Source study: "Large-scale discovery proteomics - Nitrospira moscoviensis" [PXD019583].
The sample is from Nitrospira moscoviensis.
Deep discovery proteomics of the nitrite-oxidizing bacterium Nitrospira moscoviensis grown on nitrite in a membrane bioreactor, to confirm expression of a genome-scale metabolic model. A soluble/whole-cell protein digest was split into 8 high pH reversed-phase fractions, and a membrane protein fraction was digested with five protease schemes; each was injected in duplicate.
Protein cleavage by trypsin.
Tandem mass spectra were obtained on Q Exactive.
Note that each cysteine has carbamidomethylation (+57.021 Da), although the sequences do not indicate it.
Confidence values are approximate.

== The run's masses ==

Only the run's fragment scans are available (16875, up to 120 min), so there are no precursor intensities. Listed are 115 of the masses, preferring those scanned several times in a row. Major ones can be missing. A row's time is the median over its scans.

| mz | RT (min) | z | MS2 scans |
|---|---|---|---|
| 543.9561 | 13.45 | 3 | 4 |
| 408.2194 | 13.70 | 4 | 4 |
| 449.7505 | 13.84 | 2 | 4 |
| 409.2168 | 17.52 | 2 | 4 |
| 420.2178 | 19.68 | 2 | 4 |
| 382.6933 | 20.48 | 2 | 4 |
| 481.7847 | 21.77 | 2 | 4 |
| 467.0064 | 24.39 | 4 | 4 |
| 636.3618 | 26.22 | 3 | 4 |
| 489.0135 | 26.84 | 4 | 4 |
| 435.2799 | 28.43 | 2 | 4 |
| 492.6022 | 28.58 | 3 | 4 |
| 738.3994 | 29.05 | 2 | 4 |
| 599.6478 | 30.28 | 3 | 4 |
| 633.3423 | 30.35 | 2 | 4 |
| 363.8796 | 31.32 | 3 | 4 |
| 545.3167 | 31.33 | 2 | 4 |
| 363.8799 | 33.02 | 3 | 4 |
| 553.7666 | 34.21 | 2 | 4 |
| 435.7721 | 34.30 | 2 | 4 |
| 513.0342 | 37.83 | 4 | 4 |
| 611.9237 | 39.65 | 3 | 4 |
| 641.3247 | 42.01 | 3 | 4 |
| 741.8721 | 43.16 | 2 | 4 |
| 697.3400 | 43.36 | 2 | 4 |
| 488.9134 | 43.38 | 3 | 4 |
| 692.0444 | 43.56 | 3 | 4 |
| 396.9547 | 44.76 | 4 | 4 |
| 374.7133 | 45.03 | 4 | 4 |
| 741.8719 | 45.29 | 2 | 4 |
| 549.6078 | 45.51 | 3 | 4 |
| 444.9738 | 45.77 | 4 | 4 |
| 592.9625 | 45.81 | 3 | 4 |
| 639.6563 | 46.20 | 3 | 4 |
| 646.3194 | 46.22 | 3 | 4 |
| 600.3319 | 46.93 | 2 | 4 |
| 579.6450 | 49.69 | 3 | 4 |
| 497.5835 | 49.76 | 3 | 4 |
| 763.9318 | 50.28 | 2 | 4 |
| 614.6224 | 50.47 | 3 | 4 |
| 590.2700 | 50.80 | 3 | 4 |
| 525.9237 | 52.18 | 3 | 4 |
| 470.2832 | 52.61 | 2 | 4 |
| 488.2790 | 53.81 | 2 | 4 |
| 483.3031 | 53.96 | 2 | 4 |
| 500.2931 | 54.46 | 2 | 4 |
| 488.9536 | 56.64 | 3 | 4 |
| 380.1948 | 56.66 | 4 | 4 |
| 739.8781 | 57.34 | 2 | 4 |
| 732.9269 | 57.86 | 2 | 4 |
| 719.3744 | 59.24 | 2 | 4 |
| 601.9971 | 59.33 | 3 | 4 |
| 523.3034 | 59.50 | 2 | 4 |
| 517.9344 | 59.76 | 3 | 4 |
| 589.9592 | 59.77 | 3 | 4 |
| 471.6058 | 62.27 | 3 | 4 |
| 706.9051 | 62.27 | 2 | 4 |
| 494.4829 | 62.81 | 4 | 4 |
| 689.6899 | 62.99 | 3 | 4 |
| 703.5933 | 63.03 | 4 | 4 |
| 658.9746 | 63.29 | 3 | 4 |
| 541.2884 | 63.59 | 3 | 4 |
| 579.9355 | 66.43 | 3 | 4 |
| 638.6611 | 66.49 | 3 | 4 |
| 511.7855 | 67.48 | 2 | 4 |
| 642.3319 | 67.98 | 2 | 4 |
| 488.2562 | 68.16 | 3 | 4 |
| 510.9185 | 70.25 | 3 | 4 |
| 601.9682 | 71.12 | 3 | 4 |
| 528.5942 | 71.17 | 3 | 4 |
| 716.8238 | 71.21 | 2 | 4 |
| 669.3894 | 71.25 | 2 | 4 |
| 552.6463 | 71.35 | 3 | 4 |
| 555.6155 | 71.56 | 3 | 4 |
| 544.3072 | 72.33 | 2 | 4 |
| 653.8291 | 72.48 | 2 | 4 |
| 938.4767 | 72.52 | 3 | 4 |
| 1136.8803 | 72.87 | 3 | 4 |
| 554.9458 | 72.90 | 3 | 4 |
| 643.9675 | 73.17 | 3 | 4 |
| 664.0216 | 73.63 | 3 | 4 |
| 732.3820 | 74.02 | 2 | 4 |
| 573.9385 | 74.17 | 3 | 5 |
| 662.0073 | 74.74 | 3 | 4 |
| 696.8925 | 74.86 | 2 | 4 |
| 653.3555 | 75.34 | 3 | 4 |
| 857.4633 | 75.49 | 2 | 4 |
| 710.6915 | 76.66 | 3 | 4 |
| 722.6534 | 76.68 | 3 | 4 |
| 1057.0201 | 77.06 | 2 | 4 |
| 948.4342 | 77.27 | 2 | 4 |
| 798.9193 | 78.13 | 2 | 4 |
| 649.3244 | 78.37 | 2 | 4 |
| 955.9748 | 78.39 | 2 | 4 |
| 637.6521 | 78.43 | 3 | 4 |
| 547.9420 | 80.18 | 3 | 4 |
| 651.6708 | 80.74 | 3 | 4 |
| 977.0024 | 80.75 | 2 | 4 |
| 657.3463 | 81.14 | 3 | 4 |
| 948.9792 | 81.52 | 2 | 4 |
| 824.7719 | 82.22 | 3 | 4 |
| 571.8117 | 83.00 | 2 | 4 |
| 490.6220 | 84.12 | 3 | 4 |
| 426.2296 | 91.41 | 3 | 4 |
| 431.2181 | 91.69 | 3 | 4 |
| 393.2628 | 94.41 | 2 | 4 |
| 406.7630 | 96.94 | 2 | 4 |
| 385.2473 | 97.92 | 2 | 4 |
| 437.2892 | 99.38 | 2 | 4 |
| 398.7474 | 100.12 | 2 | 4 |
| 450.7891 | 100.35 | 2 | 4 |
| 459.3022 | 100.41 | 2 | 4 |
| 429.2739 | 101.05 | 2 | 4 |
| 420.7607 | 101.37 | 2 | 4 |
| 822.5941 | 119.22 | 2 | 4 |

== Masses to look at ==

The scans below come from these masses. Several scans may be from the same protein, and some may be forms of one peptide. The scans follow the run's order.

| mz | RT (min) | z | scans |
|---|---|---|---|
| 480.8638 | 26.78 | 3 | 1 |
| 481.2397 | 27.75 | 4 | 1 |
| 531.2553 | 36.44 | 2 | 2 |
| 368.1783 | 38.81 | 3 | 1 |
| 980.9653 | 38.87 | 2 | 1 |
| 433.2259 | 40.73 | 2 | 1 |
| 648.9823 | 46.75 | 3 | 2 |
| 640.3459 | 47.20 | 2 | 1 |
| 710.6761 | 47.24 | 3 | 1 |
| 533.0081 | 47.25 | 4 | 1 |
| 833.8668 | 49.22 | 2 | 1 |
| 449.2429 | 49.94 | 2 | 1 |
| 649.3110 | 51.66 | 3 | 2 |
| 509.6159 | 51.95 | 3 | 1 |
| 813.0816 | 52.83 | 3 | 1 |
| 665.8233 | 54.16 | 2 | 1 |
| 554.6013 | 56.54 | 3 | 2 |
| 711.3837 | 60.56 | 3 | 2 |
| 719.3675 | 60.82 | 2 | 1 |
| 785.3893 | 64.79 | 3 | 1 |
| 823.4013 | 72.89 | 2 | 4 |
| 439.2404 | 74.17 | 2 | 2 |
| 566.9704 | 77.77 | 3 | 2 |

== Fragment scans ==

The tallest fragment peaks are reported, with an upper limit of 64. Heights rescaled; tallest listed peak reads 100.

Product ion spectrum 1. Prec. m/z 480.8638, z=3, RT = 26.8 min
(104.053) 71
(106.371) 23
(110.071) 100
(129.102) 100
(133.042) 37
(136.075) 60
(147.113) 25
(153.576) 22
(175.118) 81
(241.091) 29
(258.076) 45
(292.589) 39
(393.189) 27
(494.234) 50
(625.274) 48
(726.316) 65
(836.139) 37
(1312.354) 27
Suggested sequence: CCGHSLTMTSMR (high)
From: Uncharacterized protein (NITMOv2_0181, A0A0K2G6M2)
Assignments: 175.118 y1, 393.189 y3, 494.234 y4, 625.274 y5, 726.316 y6, 258.076 b4++, 292.589 b5-H2O++, 133.042 a1, 104.053 immonium M, 110.071 immonium H

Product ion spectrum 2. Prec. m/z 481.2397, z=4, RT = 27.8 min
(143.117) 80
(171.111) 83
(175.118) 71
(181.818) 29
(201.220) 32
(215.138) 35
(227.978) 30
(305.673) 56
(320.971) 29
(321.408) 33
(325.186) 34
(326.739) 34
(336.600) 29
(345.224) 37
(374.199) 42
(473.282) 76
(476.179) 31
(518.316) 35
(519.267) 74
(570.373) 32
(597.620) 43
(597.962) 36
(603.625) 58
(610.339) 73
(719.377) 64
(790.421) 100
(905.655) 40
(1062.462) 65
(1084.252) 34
Suggested sequence: LCERPVASFDHHQAVR (fairly high)
From: DNA mismatch repair protein MutS (mutS, A0A0K2GIR2)
Assignments: 175.118 y1, 345.224 y3, 473.282 y4, 610.339 y5, 305.673 y5++, 374.199 y6++, 603.625 y15+++

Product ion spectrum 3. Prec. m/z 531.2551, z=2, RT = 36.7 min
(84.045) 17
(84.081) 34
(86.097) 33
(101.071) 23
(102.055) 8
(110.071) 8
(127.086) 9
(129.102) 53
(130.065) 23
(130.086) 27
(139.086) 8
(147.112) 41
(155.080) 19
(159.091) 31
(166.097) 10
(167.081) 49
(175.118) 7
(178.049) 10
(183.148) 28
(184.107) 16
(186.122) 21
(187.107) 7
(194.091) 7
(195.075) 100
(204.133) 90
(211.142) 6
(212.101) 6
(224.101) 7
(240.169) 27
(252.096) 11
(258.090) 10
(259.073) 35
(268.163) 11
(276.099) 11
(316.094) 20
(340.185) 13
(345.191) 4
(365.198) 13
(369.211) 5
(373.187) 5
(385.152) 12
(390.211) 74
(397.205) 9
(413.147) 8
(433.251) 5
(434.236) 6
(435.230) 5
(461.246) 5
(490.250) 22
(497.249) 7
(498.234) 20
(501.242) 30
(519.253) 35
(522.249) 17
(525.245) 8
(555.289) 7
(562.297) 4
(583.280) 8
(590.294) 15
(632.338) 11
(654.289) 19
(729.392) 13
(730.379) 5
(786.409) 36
Suggested sequence: QM[Oxidation]GPIEWGK (high)
From: Cytochrome ubiquinol oxidase subunit I (NITMOv2_3643, A0A0K2GGF2)
Assignments: 147.112 y1, 204.133 y2, 390.211 y3, 519.253 y4, 632.338 y5, 729.392 y6, 365.198 y6++, 786.409 y7, 276.099 b2, 129.102 y1-H2O, 130.086 y1-NH3, 186.122 y2-H2O, 187.107 y2-NH3, 373.187 y3-NH3, 501.242 y4-H2O, 212.101 b2-CH4SO, 258.090 b2-H2O, 259.073 b2-NH3, 316.094 b3-NH3, 413.147 b4-NH3, 525.245 b5-H2O, 654.289 b6-H2O, 101.071 a1, 522.249 parent-H2O++, 127.086 internal GP-CO, 155.080 internal GP, 183.148 internal PI-CO, 211.142 internal PI, 268.163 internal GPI, 340.185 internal PIE, 397.205 internal GPIE, 583.280 internal PIEWG, 84.045 immonium E-H2O, 84.081 immonium K-NH3, 86.097 immonium L/I, 102.055 immonium E, 159.091 immonium W

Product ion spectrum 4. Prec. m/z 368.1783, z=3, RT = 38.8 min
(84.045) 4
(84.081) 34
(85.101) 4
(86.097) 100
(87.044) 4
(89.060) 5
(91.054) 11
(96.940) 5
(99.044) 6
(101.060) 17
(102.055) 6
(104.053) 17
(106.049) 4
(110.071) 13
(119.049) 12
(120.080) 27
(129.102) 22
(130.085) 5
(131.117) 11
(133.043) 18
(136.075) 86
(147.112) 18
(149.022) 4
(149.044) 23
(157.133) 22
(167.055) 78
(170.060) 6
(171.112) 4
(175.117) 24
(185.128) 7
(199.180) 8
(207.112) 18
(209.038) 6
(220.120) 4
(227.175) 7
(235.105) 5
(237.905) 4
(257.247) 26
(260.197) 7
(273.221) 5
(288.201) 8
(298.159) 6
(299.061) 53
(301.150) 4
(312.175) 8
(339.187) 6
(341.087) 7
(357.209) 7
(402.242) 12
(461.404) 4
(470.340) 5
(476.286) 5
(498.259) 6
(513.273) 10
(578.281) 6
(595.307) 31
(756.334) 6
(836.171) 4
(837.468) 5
Suggested sequence: YAICPWHR (high)
From: Alpha,alpha-trehalose-phosphate synthase (UDP-forming) (NITMOv2_2494, A0A0K2GE99)
Assignments: 175.117 y1, 312.175 y2, 498.259 y3, 595.307 y4, 298.159 y4++, 235.105 b2, 578.281 y4-NH3, 207.112 a2, 86.097 immonium L/I, 110.071 immonium H, 133.043 immonium C(cam), 136.075 immonium Y

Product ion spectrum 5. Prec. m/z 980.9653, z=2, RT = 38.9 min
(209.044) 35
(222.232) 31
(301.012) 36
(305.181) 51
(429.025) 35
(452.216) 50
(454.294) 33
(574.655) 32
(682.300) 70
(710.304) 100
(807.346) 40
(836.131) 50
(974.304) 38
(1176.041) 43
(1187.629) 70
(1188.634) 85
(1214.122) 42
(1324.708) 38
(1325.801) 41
Suggested sequence: AMGGQQHPVLGNYGVM[Oxidation]SAK (low)
From: Cytochrome ubiquinol oxidase subunit I (NITMOv2_3643, A0A0K2GGF2), if the peptide is right
Assignments: 305.181 y3, 452.216 y4, 710.304 b7, 807.346 b8, 1324.708 y13-CH4SO

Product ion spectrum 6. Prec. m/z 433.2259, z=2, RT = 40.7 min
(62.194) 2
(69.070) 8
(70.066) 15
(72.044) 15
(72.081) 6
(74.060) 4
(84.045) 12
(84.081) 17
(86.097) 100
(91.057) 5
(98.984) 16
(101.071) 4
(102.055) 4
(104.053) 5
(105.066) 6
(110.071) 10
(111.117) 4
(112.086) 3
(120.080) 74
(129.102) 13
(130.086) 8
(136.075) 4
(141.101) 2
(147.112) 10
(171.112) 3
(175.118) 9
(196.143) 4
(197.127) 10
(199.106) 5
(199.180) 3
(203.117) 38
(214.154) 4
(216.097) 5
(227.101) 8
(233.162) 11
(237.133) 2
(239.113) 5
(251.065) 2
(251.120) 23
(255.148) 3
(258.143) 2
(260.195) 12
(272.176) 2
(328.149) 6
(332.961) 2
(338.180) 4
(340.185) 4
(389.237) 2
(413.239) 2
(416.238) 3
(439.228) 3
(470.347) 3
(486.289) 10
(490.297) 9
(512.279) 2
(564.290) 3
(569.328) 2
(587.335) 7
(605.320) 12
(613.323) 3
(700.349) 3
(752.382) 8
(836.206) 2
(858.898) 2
Suggested sequence: FMTPELK (fairly high)
From: DNA mismatch repair protein MutS (mutS, A0A0K2GIR2)
Assignments: 147.112 y1, 260.195 y2, 389.237 y3, 486.289 y4, 587.335 y5, 129.102 y1-H2O, 130.086 y1-NH3, 569.328 y5-H2O, 251.120 a2, 171.112 internal TP-CO, 199.106 internal TP, 227.101 internal PE, 328.149 internal TPE, 340.185 internal PEL, 70.066 immonium P, 74.060 immonium T, 84.045 immonium E-H2O, 84.081 immonium K-NH3, 86.097 immonium L/I, 102.055 immonium E, 104.053 immonium M, 120.080 immonium F

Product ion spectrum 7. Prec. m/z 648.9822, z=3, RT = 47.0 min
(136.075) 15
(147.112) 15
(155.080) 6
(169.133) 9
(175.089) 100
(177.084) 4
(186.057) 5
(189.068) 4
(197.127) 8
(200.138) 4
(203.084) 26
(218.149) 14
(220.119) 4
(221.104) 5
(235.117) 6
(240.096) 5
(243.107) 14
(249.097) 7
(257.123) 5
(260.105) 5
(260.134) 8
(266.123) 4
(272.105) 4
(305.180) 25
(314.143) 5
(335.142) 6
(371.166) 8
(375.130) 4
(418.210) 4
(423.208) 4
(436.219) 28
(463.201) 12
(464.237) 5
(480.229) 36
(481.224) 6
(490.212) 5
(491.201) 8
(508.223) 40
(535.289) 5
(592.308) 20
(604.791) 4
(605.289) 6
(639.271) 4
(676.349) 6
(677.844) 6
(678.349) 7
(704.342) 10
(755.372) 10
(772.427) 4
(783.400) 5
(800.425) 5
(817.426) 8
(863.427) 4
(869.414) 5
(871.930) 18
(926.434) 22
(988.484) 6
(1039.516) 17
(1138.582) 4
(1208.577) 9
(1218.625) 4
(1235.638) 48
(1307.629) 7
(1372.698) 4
Suggested sequence: AMGGQQHPVLGNYGVMSAK (high)
From: Cytochrome ubiquinol oxidase subunit I (NITMOv2_3643, A0A0K2GGF2)
Assignments: 147.112 y1, 218.149 y2, 305.180 y3, 436.219 y4, 535.289 y5, 592.308 y6, 755.372 y7, 869.414 y8, 926.434 y9, 1039.516 y10, 1138.582 y11, 1235.638 y12, 1372.698 y13, 871.930 y17++, 203.084 b2, 260.105 b3, 200.138 y2-H2O, 418.210 y4-H2O, 677.844 y13-H2O++, 175.089 a2, 169.133 internal PV-CO, 189.068 internal MG, 197.127 internal PV, 235.117 internal HP, 243.107 internal GGQ, 257.123 internal QQ, 266.123 internal QH, 314.143 internal GQQ, 371.166 internal GGQQ, 136.075 immonium Y, 678.349 y13-H2O++ isotope

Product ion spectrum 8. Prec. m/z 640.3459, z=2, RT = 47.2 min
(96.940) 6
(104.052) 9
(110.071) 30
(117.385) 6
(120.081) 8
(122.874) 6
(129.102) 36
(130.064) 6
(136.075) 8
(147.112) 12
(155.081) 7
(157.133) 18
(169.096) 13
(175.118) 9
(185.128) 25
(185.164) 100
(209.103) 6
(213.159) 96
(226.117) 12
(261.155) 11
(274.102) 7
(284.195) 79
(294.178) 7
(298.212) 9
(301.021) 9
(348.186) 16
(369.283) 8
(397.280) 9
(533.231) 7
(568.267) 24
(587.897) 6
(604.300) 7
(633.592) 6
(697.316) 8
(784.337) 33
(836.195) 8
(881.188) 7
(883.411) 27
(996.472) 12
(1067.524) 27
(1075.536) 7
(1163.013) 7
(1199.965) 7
Suggested sequence: VLALVSEGYSNK (high)
From: Transcriptional regulatory protein DevR (DosR) (devR, A0A0K2GH63)
Assignments: 147.112 y1, 261.155 y2, 348.186 y3, 568.267 y5, 697.316 y6, 784.337 y7, 883.411 y8, 1067.524 y10, 213.159 b2, 284.195 b3, 397.280 b4, 129.102 y1-H2O, 185.164 a2, 369.283 a4, 157.133 internal LA-CO, 185.128 internal LA, 274.102 internal SEG, 298.212 internal LAL, 136.075 immonium Y

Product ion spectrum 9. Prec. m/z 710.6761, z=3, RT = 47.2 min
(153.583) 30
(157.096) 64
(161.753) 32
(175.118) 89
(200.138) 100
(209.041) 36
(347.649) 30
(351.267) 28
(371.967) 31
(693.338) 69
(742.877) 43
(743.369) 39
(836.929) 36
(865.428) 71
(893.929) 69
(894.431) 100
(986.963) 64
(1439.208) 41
Suggested sequence: GVGEGGSTVVWMSHGDRIER as its M+1 isotope (fairly high)
From: GMP synthase [glutamine-hydrolyzing] (guaA, A0A0K2GB03)
Assignments: 175.118 y1, 693.338 y11++, 742.877 y12++, 865.428 y15++, 893.929 y16++, 986.963 y18++, 157.096 b2, 894.431 y16++ isotope

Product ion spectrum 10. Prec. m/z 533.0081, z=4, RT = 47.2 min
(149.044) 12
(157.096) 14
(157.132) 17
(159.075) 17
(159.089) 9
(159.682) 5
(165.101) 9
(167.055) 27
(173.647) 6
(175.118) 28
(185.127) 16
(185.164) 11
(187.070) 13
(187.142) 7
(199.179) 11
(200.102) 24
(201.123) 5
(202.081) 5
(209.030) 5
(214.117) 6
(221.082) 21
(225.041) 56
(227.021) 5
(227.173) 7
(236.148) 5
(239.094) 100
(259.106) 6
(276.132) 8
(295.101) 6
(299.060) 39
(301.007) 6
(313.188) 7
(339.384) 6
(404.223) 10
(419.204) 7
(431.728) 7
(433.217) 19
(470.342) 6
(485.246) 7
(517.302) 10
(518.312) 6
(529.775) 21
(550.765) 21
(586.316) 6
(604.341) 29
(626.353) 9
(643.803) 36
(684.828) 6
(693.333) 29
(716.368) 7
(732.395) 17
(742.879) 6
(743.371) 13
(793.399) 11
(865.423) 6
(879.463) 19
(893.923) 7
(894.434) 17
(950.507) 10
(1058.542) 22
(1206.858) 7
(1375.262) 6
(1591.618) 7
Suggested sequence: GVGEGGSTVVWMSHGDRIER (high)
From: GMP synthase [glutamine-hydrolyzing] (guaA, A0A0K2GB03)
Assignments: 175.118 y1, 485.246 y8++, 550.765 y9++, 643.803 y10++, 693.333 y11++, 742.879 y12++, 793.399 y13++, 865.423 y15++, 893.923 y16++, 157.096 b2, 214.117 b3, 433.217 y7-NH3++, 684.828 y11-NH3++, 202.081 internal GGS
Likely interfering peptide: LAFQSLTQR (2+), giving 185.127 b2, 404.223 y3, 604.341 y5, 732.395 y6, 879.463 y7, 950.507 y8

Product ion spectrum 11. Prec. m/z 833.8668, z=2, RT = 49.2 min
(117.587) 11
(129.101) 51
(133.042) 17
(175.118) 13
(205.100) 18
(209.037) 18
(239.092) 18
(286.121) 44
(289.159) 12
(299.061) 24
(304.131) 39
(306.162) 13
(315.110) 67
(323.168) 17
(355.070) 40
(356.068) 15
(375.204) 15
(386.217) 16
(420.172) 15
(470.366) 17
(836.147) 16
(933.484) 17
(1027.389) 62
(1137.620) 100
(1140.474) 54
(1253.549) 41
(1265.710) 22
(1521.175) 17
Suggested sequence: GPCVIISSSGMCEGGR (fairly high)
From: Putative RNA-metabolising metallo-beta-lactamase (NITMOv2_0242, A0A0K2G6T0)
Assignments: 175.118 y1, 289.159 y3, 1027.389 y10, 1140.474 y11, 1253.549 y12, 315.110 b3, 133.042 immonium C(cam)

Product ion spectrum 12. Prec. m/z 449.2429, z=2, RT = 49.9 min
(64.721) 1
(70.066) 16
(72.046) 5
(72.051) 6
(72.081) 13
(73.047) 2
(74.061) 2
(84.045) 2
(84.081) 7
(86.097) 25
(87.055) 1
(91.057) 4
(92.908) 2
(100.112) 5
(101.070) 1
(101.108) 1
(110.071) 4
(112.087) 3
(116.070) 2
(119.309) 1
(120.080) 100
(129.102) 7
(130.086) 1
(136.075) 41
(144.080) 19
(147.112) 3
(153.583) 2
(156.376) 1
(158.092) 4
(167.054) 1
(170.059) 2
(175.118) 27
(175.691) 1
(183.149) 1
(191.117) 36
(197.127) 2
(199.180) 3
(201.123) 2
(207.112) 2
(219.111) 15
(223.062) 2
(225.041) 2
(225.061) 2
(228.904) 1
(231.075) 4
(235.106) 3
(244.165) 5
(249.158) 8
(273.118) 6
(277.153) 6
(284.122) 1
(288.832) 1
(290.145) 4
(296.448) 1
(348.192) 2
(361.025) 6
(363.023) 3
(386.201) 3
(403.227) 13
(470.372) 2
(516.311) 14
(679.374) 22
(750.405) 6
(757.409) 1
Suggested sequence: FAYLIDR (high)
From: Uncharacterized protein (NITMOv2_3622, A0A0K2GGQ1)
Assignments: 175.118 y1, 290.145 y2, 403.227 y3, 516.311 y4, 679.374 y5, 750.405 y6, 219.111 b2, 158.092 y1-NH3, 273.118 y2-NH3, 386.201 y3-NH3, 191.117 a2, 207.112 internal AY-CO, 235.106 internal AY, 249.158 internal YL-CO, 277.153 internal YL, 348.192 internal AYL, 86.097 immonium L/I, 112.087 immonium R-NH3, 120.080 immonium F, 136.075 immonium Y

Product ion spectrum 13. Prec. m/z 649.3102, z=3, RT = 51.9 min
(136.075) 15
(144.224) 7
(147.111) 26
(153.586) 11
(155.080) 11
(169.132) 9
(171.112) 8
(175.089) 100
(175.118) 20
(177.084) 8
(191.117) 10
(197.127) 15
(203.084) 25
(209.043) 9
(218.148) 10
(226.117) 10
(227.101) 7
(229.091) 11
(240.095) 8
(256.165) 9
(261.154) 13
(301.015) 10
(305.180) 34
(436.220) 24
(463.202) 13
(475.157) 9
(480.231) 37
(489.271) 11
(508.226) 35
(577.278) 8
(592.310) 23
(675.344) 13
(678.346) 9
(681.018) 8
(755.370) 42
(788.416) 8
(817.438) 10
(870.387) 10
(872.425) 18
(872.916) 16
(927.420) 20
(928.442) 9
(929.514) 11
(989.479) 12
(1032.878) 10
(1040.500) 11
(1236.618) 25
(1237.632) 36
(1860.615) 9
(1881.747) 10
Against scan 7, this peptide measures about 0.98 Da heavier. The peaks in common include scan 7's b2, y1, y2, y3, y4, y6 and y7. Shifted by that mass, divided by the ion's charge: that scan's y8 to 870.387, y9 to 927.420, y10 to 1040.500, y12 to 1236.618, y17++ to 872.425.
Suggested sequence: AMGGQQHPVLGN[Deamidated]YGVMSAK (high)
From: Cytochrome ubiquinol oxidase subunit I (NITMOv2_3643, A0A0K2GGF2)
Assignments: 147.111 y1, 218.148 y2, 305.180 y3, 436.220 y4, 592.310 y6, 755.370 y7, 870.387 y8, 927.420 y9, 1040.500 y10, 1236.618 y12, 872.425 y17++, 203.084 b2, 175.089 a2, 169.132 internal PV-CO, 171.112 internal LG, 197.127 internal PV, 136.075 immonium Y, 1237.632 y12 isotope

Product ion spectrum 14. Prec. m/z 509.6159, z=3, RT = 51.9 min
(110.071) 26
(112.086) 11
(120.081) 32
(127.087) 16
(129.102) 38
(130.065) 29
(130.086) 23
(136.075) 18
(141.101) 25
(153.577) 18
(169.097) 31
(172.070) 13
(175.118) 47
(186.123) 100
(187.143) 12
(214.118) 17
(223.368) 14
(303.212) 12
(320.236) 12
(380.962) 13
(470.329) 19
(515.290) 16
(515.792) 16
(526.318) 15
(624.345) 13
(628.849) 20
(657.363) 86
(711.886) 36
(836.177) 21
Suggested sequence: NVGNLSQAVAEIRR (fairly high)
From: Demethylmenaquinone methyltransferase (ubiE, A0A0K2G7J7)
Assignments: 175.118 y1, 515.290 y9++, 628.849 y11++, 657.363 y12++, 214.118 b2, 186.123 a2, 112.086 immonium R-NH3, 515.792 y9++ isotope

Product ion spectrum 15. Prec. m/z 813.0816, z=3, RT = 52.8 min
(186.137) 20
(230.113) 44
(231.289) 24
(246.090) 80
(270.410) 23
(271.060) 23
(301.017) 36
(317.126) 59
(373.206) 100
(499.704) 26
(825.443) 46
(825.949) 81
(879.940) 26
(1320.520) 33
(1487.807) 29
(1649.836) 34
Suggested sequence: MNATQIEPTATLAHLQESKPEK (low)
From: Peroxiredoxin family protein (NITMOv2_4518, A0A0K2GJU5), if the peptide is right
Assignments: 373.206 y3, 825.443 y15++, 246.090 b2, 317.126 b3, 230.113 internal TQ, 825.949 y15++ isotope

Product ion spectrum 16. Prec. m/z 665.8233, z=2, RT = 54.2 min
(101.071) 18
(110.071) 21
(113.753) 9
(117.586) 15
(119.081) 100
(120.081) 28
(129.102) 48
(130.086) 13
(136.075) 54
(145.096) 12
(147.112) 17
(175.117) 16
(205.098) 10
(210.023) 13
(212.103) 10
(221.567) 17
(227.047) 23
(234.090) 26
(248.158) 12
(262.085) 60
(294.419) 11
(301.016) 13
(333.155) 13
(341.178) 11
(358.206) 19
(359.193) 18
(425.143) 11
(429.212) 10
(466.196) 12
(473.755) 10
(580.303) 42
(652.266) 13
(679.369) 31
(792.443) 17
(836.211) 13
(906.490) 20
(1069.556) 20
Suggested sequence: TCYNLVGFQTK (high)
From: Methylenetetrahydrofolate--tRNA-(uracil-5-)-methyltransferase TrmFO (trmFO, A0A0K2G6Q1)
Assignments: 147.112 y1, 248.158 y2, 580.303 y5, 679.369 y6, 792.443 y7, 906.490 y8, 1069.556 y9, 262.085 b2, 425.143 b3, 652.266 b5, 129.102 y1-H2O, 130.086 y1-NH3, 358.206 y3-H2O, 359.193 y3-NH3, 234.090 a2, 333.155 internal GFQ, 101.071 immonium Q, 120.081 immonium F, 136.075 immonium Y

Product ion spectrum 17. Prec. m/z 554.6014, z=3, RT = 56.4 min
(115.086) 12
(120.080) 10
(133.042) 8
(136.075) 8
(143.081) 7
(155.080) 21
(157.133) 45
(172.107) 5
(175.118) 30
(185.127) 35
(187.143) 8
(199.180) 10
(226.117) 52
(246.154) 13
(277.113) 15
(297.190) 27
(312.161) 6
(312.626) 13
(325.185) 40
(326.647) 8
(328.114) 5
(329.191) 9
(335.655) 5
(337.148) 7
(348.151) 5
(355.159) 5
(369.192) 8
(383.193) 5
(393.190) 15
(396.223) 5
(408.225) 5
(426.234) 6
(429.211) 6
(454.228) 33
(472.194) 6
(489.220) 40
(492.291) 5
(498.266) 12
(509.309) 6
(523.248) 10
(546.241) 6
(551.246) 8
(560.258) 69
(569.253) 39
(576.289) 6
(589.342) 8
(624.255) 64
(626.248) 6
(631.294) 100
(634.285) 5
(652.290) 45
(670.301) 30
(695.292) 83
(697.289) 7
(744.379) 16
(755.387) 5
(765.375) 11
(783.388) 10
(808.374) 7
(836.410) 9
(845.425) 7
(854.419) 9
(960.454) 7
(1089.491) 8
Suggested sequence: IAPGAVEDTLAACM[Oxidation]AR (high)
From: Lipoprotein (NITMOv2_4012, A0A0K2GHH9)
Assignments: 175.118 y1, 246.154 y2, 393.190 y3, 277.113 y4++, 624.255 y5, 695.292 y6, 348.151 y6++, 808.374 y7, 185.127 b2, 509.309 b6, 854.419 b9, 329.191 y3-CH4SO, 489.220 y4-CH4SO, 560.258 y5-CH4SO, 631.294 y6-CH4SO, 744.379 y7-CH4SO, 845.425 y8-CH4SO, 960.454 y9-CH4SO, 1089.491 y10-CH4SO, 836.410 b9-H2O, 157.133 a2, 226.117 internal APG, 325.185 internal PGAV, 454.228 internal PGAVE, 569.253 internal PGAVED, 133.042 immonium C(cam)

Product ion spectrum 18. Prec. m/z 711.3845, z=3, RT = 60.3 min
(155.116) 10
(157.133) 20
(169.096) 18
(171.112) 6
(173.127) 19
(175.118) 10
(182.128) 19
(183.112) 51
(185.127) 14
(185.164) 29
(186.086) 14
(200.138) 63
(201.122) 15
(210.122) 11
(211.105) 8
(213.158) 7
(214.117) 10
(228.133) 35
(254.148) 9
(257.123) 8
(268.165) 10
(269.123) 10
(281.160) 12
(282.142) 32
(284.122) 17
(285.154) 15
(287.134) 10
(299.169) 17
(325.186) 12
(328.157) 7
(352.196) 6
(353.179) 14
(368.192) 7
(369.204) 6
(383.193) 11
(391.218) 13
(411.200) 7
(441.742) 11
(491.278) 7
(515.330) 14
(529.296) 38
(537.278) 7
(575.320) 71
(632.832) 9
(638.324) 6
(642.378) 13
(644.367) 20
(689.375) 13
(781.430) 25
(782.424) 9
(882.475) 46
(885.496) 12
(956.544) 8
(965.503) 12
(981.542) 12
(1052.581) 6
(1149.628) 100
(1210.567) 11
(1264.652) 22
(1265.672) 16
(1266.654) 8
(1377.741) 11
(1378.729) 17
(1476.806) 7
Suggested sequence: QVAAGQTVLDPAVTHEVLQR (high)
From: Transcriptional regulatory protein DevR (DosR) (devR, A0A0K2GH63)
Assignments: 175.118 y1, 515.330 y4, 644.367 y5, 781.430 y6, 391.218 y6++, 882.475 y7, 441.742 y7++, 981.542 y8, 491.278 y8++, 1052.581 y9, 1149.628 y10, 575.320 y10++, 1264.652 y11, 632.832 y11++, 1377.741 y12, 689.375 y12++, 1476.806 y13, 228.133 b2, 299.169 b3, 210.122 b2-H2O, 211.105 b2-NH3, 281.160 b3-H2O, 282.142 b3-NH3, 352.196 b4-H2O, 353.179 b4-NH3, 537.278 b6-H2O, 638.324 b7-H2O, 965.503 b10-H2O, 200.138 a2, 169.096 internal PA, 171.112 internal VA, 173.127 internal TV-CO, 183.112 internal TV-H2O, 185.164 internal VL-CO, 186.086 internal GQ, 201.122 internal TV, 213.158 internal VL, 257.123 internal AGQ, 268.165 internal PAV, 269.123 internal GQT-H2O, 284.122 internal DPA, 287.134 internal GQT, 328.157 internal AAGQ, 383.193 internal DPAV

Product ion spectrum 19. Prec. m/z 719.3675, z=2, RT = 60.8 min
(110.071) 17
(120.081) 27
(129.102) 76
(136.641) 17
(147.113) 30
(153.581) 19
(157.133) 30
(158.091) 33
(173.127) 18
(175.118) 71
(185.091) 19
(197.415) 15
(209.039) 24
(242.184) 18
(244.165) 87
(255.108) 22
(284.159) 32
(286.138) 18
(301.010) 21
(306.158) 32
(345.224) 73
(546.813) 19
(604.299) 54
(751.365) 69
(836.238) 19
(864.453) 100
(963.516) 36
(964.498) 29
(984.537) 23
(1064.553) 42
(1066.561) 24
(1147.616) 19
Suggested sequence: GNTTTVLFSGDLGR (high)
From: Putative RNA-metabolising metallo-beta-lactamase (NITMOv2_0242, A0A0K2G6T0)
Assignments: 175.118 y1, 345.224 y3, 604.299 y6, 751.365 y7, 864.453 y8, 963.516 y9, 1064.553 y10, 158.091 y1-NH3, 1147.616 y11-H2O, 255.108 b3-H2O, 286.138 internal GDL, 120.081 immonium F

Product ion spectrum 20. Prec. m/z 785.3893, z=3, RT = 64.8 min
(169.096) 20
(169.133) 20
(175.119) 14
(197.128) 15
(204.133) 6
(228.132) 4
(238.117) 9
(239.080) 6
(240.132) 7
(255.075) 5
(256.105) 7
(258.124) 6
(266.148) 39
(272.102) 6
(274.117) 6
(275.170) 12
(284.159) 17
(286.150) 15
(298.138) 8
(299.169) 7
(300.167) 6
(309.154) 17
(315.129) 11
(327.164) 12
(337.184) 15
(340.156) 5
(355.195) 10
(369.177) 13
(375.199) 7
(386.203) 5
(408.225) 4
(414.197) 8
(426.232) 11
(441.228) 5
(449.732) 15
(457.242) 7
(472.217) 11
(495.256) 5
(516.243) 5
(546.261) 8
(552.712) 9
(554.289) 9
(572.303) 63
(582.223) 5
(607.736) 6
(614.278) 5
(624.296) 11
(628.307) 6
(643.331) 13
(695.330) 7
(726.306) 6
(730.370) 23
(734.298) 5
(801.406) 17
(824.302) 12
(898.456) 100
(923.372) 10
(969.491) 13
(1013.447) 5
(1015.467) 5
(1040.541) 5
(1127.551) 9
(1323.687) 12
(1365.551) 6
Suggested sequence: no peptide assigned

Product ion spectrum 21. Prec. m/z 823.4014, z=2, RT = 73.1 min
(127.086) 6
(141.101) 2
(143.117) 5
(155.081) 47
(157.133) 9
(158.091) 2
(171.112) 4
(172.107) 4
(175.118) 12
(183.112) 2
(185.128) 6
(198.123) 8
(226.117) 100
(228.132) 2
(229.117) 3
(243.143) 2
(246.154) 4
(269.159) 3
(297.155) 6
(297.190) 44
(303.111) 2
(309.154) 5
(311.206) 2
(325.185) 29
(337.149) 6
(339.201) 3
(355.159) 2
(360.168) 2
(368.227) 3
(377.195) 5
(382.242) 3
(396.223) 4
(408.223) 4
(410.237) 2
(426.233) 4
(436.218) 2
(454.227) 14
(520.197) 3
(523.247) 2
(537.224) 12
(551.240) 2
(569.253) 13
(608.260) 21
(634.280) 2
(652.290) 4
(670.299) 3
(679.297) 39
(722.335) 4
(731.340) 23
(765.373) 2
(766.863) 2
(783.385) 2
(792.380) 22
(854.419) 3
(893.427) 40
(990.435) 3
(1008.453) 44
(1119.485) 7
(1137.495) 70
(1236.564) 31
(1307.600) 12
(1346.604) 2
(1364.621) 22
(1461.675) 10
Against scan 17, the neutral mass is about 15.99 Da lighter. The peaks in common include scan 17's b2, b9, y1 and y2. Moved by the same mass: that scan's y3 to 377.195, y5 to 608.260, y6 to 679.297, y7 to 792.380.
Suggested sequence: IAPGAVEDTLAACMAR (high)
From: Lipoprotein (NITMOv2_4012, A0A0K2GHH9)
Assignments: 175.118 y1, 246.154 y2, 377.195 y3, 537.224 y4, 608.260 y5, 679.297 y6, 792.380 y7, 893.427 y8, 1008.453 y9, 1137.495 y10, 569.253 y10++, 1236.564 y11, 1307.600 y12, 1364.621 y13, 1461.675 y14, 731.340 y14++, 766.863 y15++, 185.128 b2, 339.201 b4, 410.237 b5, 854.419 b9, 158.091 y1-NH3, 360.168 y3-NH3, 520.197 y4-NH3, 990.435 y9-H2O, 1119.485 y10-H2O, 1346.604 y13-H2O, 722.335 y14-H2O++, 157.133 a2, 311.206 a4, 382.242 a5, 127.086 internal PG-CO, 143.117 internal AV-CO, 155.081 internal PG, 171.112 internal AV, 226.117 internal APG, 228.132 internal GAV, 229.117 internal VE, 297.155 internal APGA, 303.111 internal AAC, 325.185 internal PGAV, 454.227 internal PGAVE

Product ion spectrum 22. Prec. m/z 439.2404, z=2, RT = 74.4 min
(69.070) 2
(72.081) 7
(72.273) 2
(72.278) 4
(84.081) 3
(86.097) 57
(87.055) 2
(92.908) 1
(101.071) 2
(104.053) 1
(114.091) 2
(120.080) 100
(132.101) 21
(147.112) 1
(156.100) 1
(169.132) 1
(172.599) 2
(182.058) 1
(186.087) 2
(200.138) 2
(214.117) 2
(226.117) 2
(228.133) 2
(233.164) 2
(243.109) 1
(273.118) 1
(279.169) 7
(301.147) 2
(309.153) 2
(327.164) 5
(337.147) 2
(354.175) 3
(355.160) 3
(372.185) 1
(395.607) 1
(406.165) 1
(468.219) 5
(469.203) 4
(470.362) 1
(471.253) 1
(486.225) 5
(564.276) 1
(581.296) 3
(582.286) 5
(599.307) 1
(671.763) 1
Suggested sequence: QGSVNLFI (high)
From: Peroxiredoxin family protein (NITMOv2_4518, A0A0K2GJU5)
Assignments: 132.101 y1, 279.169 y2, 186.087 b2, 273.118 b3, 372.185 b4, 486.225 b5, 599.307 b6, 114.091 y1-H2O, 354.175 b4-H2O, 355.160 b4-NH3, 468.219 b5-H2O, 469.203 b5-NH3, 581.296 b6-H2O, 582.286 b6-NH3, 101.071 a1, 200.138 internal NL-CO, 214.117 internal VN, 228.133 internal NL, 301.147 internal SVN, 72.081 immonium V, 86.097 immonium L/I, 87.055 immonium N, 120.080 immonium F

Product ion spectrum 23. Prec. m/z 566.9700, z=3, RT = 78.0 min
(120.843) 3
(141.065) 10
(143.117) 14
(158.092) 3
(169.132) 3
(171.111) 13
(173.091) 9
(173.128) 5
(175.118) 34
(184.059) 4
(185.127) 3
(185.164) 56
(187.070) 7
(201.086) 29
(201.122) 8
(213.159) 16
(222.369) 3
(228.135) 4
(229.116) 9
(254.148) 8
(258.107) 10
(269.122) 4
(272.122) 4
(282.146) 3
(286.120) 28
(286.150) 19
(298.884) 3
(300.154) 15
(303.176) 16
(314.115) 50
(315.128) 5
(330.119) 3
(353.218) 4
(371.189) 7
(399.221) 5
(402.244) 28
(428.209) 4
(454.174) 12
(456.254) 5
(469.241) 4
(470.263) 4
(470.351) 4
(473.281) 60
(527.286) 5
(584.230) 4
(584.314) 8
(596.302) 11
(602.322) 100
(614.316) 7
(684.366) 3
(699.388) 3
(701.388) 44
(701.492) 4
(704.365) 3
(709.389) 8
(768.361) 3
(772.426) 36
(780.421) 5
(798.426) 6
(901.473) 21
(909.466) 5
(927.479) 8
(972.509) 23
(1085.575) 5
Suggested sequence: VIGEAGSIAEAVEAVQR (high)
From: Transcriptional regulatory protein DevR (DosR) (devR, A0A0K2GH63)
Assignments: 175.118 y1, 303.176 y2, 402.244 y3, 473.281 y4, 602.322 y5, 701.388 y6, 772.426 y7, 901.473 y8, 972.509 y9, 1085.575 y10, 213.159 b2, 399.221 b4, 470.263 b5, 527.286 b6, 614.316 b7, 798.426 b9, 927.479 b10, 158.092 y1-NH3, 286.150 y2-NH3, 456.254 y4-NH3, 584.314 y5-H2O, 684.366 y6-NH3, 596.302 b7-H2O, 709.389 b8-H2O, 780.421 b9-H2O, 909.466 b10-H2O, 185.164 a2, 143.117 internal IG-CO, 171.111 internal IG, 173.091 internal EA-CO, 173.128 internal SI-CO, 185.127 internal IA, 187.070 internal GE, 201.086 internal EA, 201.122 internal SI, 228.135 internal VQ, 229.116 internal VE, 258.107 internal GEA, 272.122 internal AEA, 282.146 internal IGE-H2O, 300.154 internal IGE, 315.128 internal GEAG, 371.189 internal IGEA, 428.209 internal EAVQ

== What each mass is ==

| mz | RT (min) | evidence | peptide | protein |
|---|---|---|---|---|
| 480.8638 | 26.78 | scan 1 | CCGHSLTMTSMR | Uncharacterized protein (A0A0K2G6M2) |
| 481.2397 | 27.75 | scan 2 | LCERPVASFDHHQAVR | mutS |
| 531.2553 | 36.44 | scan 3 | QM[Oxidation]GPIEWGK | Cytochrome ubiquinol oxidase subunit I (A0A0K2GGF2) |
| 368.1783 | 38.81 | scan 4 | YAICPWHR | Alpha,alpha-trehalose-phosphate synthase (UDP-forming) (A0A0K2GE99) |
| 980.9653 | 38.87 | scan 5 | AMGGQQHPVLGNYGVM[Oxidation]SAK (uncertain) | Cytochrome ubiquinol oxidase subunit I (A0A0K2GGF2), if the peptide is right |
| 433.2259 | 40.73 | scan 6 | FMTPELK | mutS |
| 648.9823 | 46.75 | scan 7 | AMGGQQHPVLGNYGVMSAK | Cytochrome ubiquinol oxidase subunit I (A0A0K2GGF2) |
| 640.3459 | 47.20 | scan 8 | VLALVSEGYSNK | devR |
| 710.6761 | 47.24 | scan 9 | GVGEGGSTVVWMSHGDRIER as its M+1 isotope | guaA |
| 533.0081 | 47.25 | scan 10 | GVGEGGSTVVWMSHGDRIER | guaA |
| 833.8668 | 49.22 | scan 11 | GPCVIISSSGMCEGGR | Putative RNA-metabolising metallo-beta-lactamase (A0A0K2G6T0) |
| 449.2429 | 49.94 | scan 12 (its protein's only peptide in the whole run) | FAYLIDR | Uncharacterized protein (A0A0K2GGQ1) (rests on one peptide) |
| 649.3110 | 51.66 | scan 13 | AMGGQQHPVLGN[Deamidated]YGVMSAK | Cytochrome ubiquinol oxidase subunit I (A0A0K2GGF2) |
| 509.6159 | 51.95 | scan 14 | NVGNLSQAVAEIRR | ubiE |
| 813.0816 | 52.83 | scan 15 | MNATQIEPTATLAHLQESKPEK (uncertain) | Peroxiredoxin family protein (A0A0K2GJU5), if the peptide is right |
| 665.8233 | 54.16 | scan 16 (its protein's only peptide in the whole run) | TCYNLVGFQTK | trmFO (rests on one peptide) |
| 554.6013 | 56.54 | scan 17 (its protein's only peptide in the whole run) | IAPGAVEDTLAACM[Oxidation]AR | Lipoprotein (A0A0K2GHH9) (rests on one peptide) |
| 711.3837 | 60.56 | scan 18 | QVAAGQTVLDPAVTHEVLQR | devR |
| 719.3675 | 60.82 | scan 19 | GNTTTVLFSGDLGR | Putative RNA-metabolising metallo-beta-lactamase (A0A0K2G6T0) |
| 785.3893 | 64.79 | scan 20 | unlabelled | - |
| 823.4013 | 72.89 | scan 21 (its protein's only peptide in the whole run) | IAPGAVEDTLAACMAR | Lipoprotein (A0A0K2GHH9) (rests on one peptide) |
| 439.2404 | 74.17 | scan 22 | QGSVNLFI | Peroxiredoxin family protein (A0A0K2GJU5) |
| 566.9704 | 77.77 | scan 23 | VIGEAGSIAEAVEAVQR | devR |

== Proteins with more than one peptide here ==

- Scans 2 and 6: 2 peptides of DNA mismatch repair protein MutS (mutS, A0A0K2GIR2). These scans cover residues 204-219 and 519-525 of its 884 residues.
- Scans 3, 7 and 13: 2 peptides of Cytochrome ubiquinol oxidase subunit I (NITMOv2_3643, A0A0K2GGF2). These scans cover residues 411-429 and 523-531 of its 634 residues. Scan 5 may belong here too.
- Scans 8, 18 and 23: 3 peptides of Transcriptional regulatory protein DevR (DosR) (devR, A0A0K2GH63). These scans cover residues 36-52, 124-143 and 166-177 of its 219 residues.
- Scans 11 and 19: 2 peptides of Putative RNA-metabolising metallo-beta-lactamase (NITMOv2_0242, A0A0K2G6T0). These scans cover residues 177-190 and 333-348 of its 465 residues.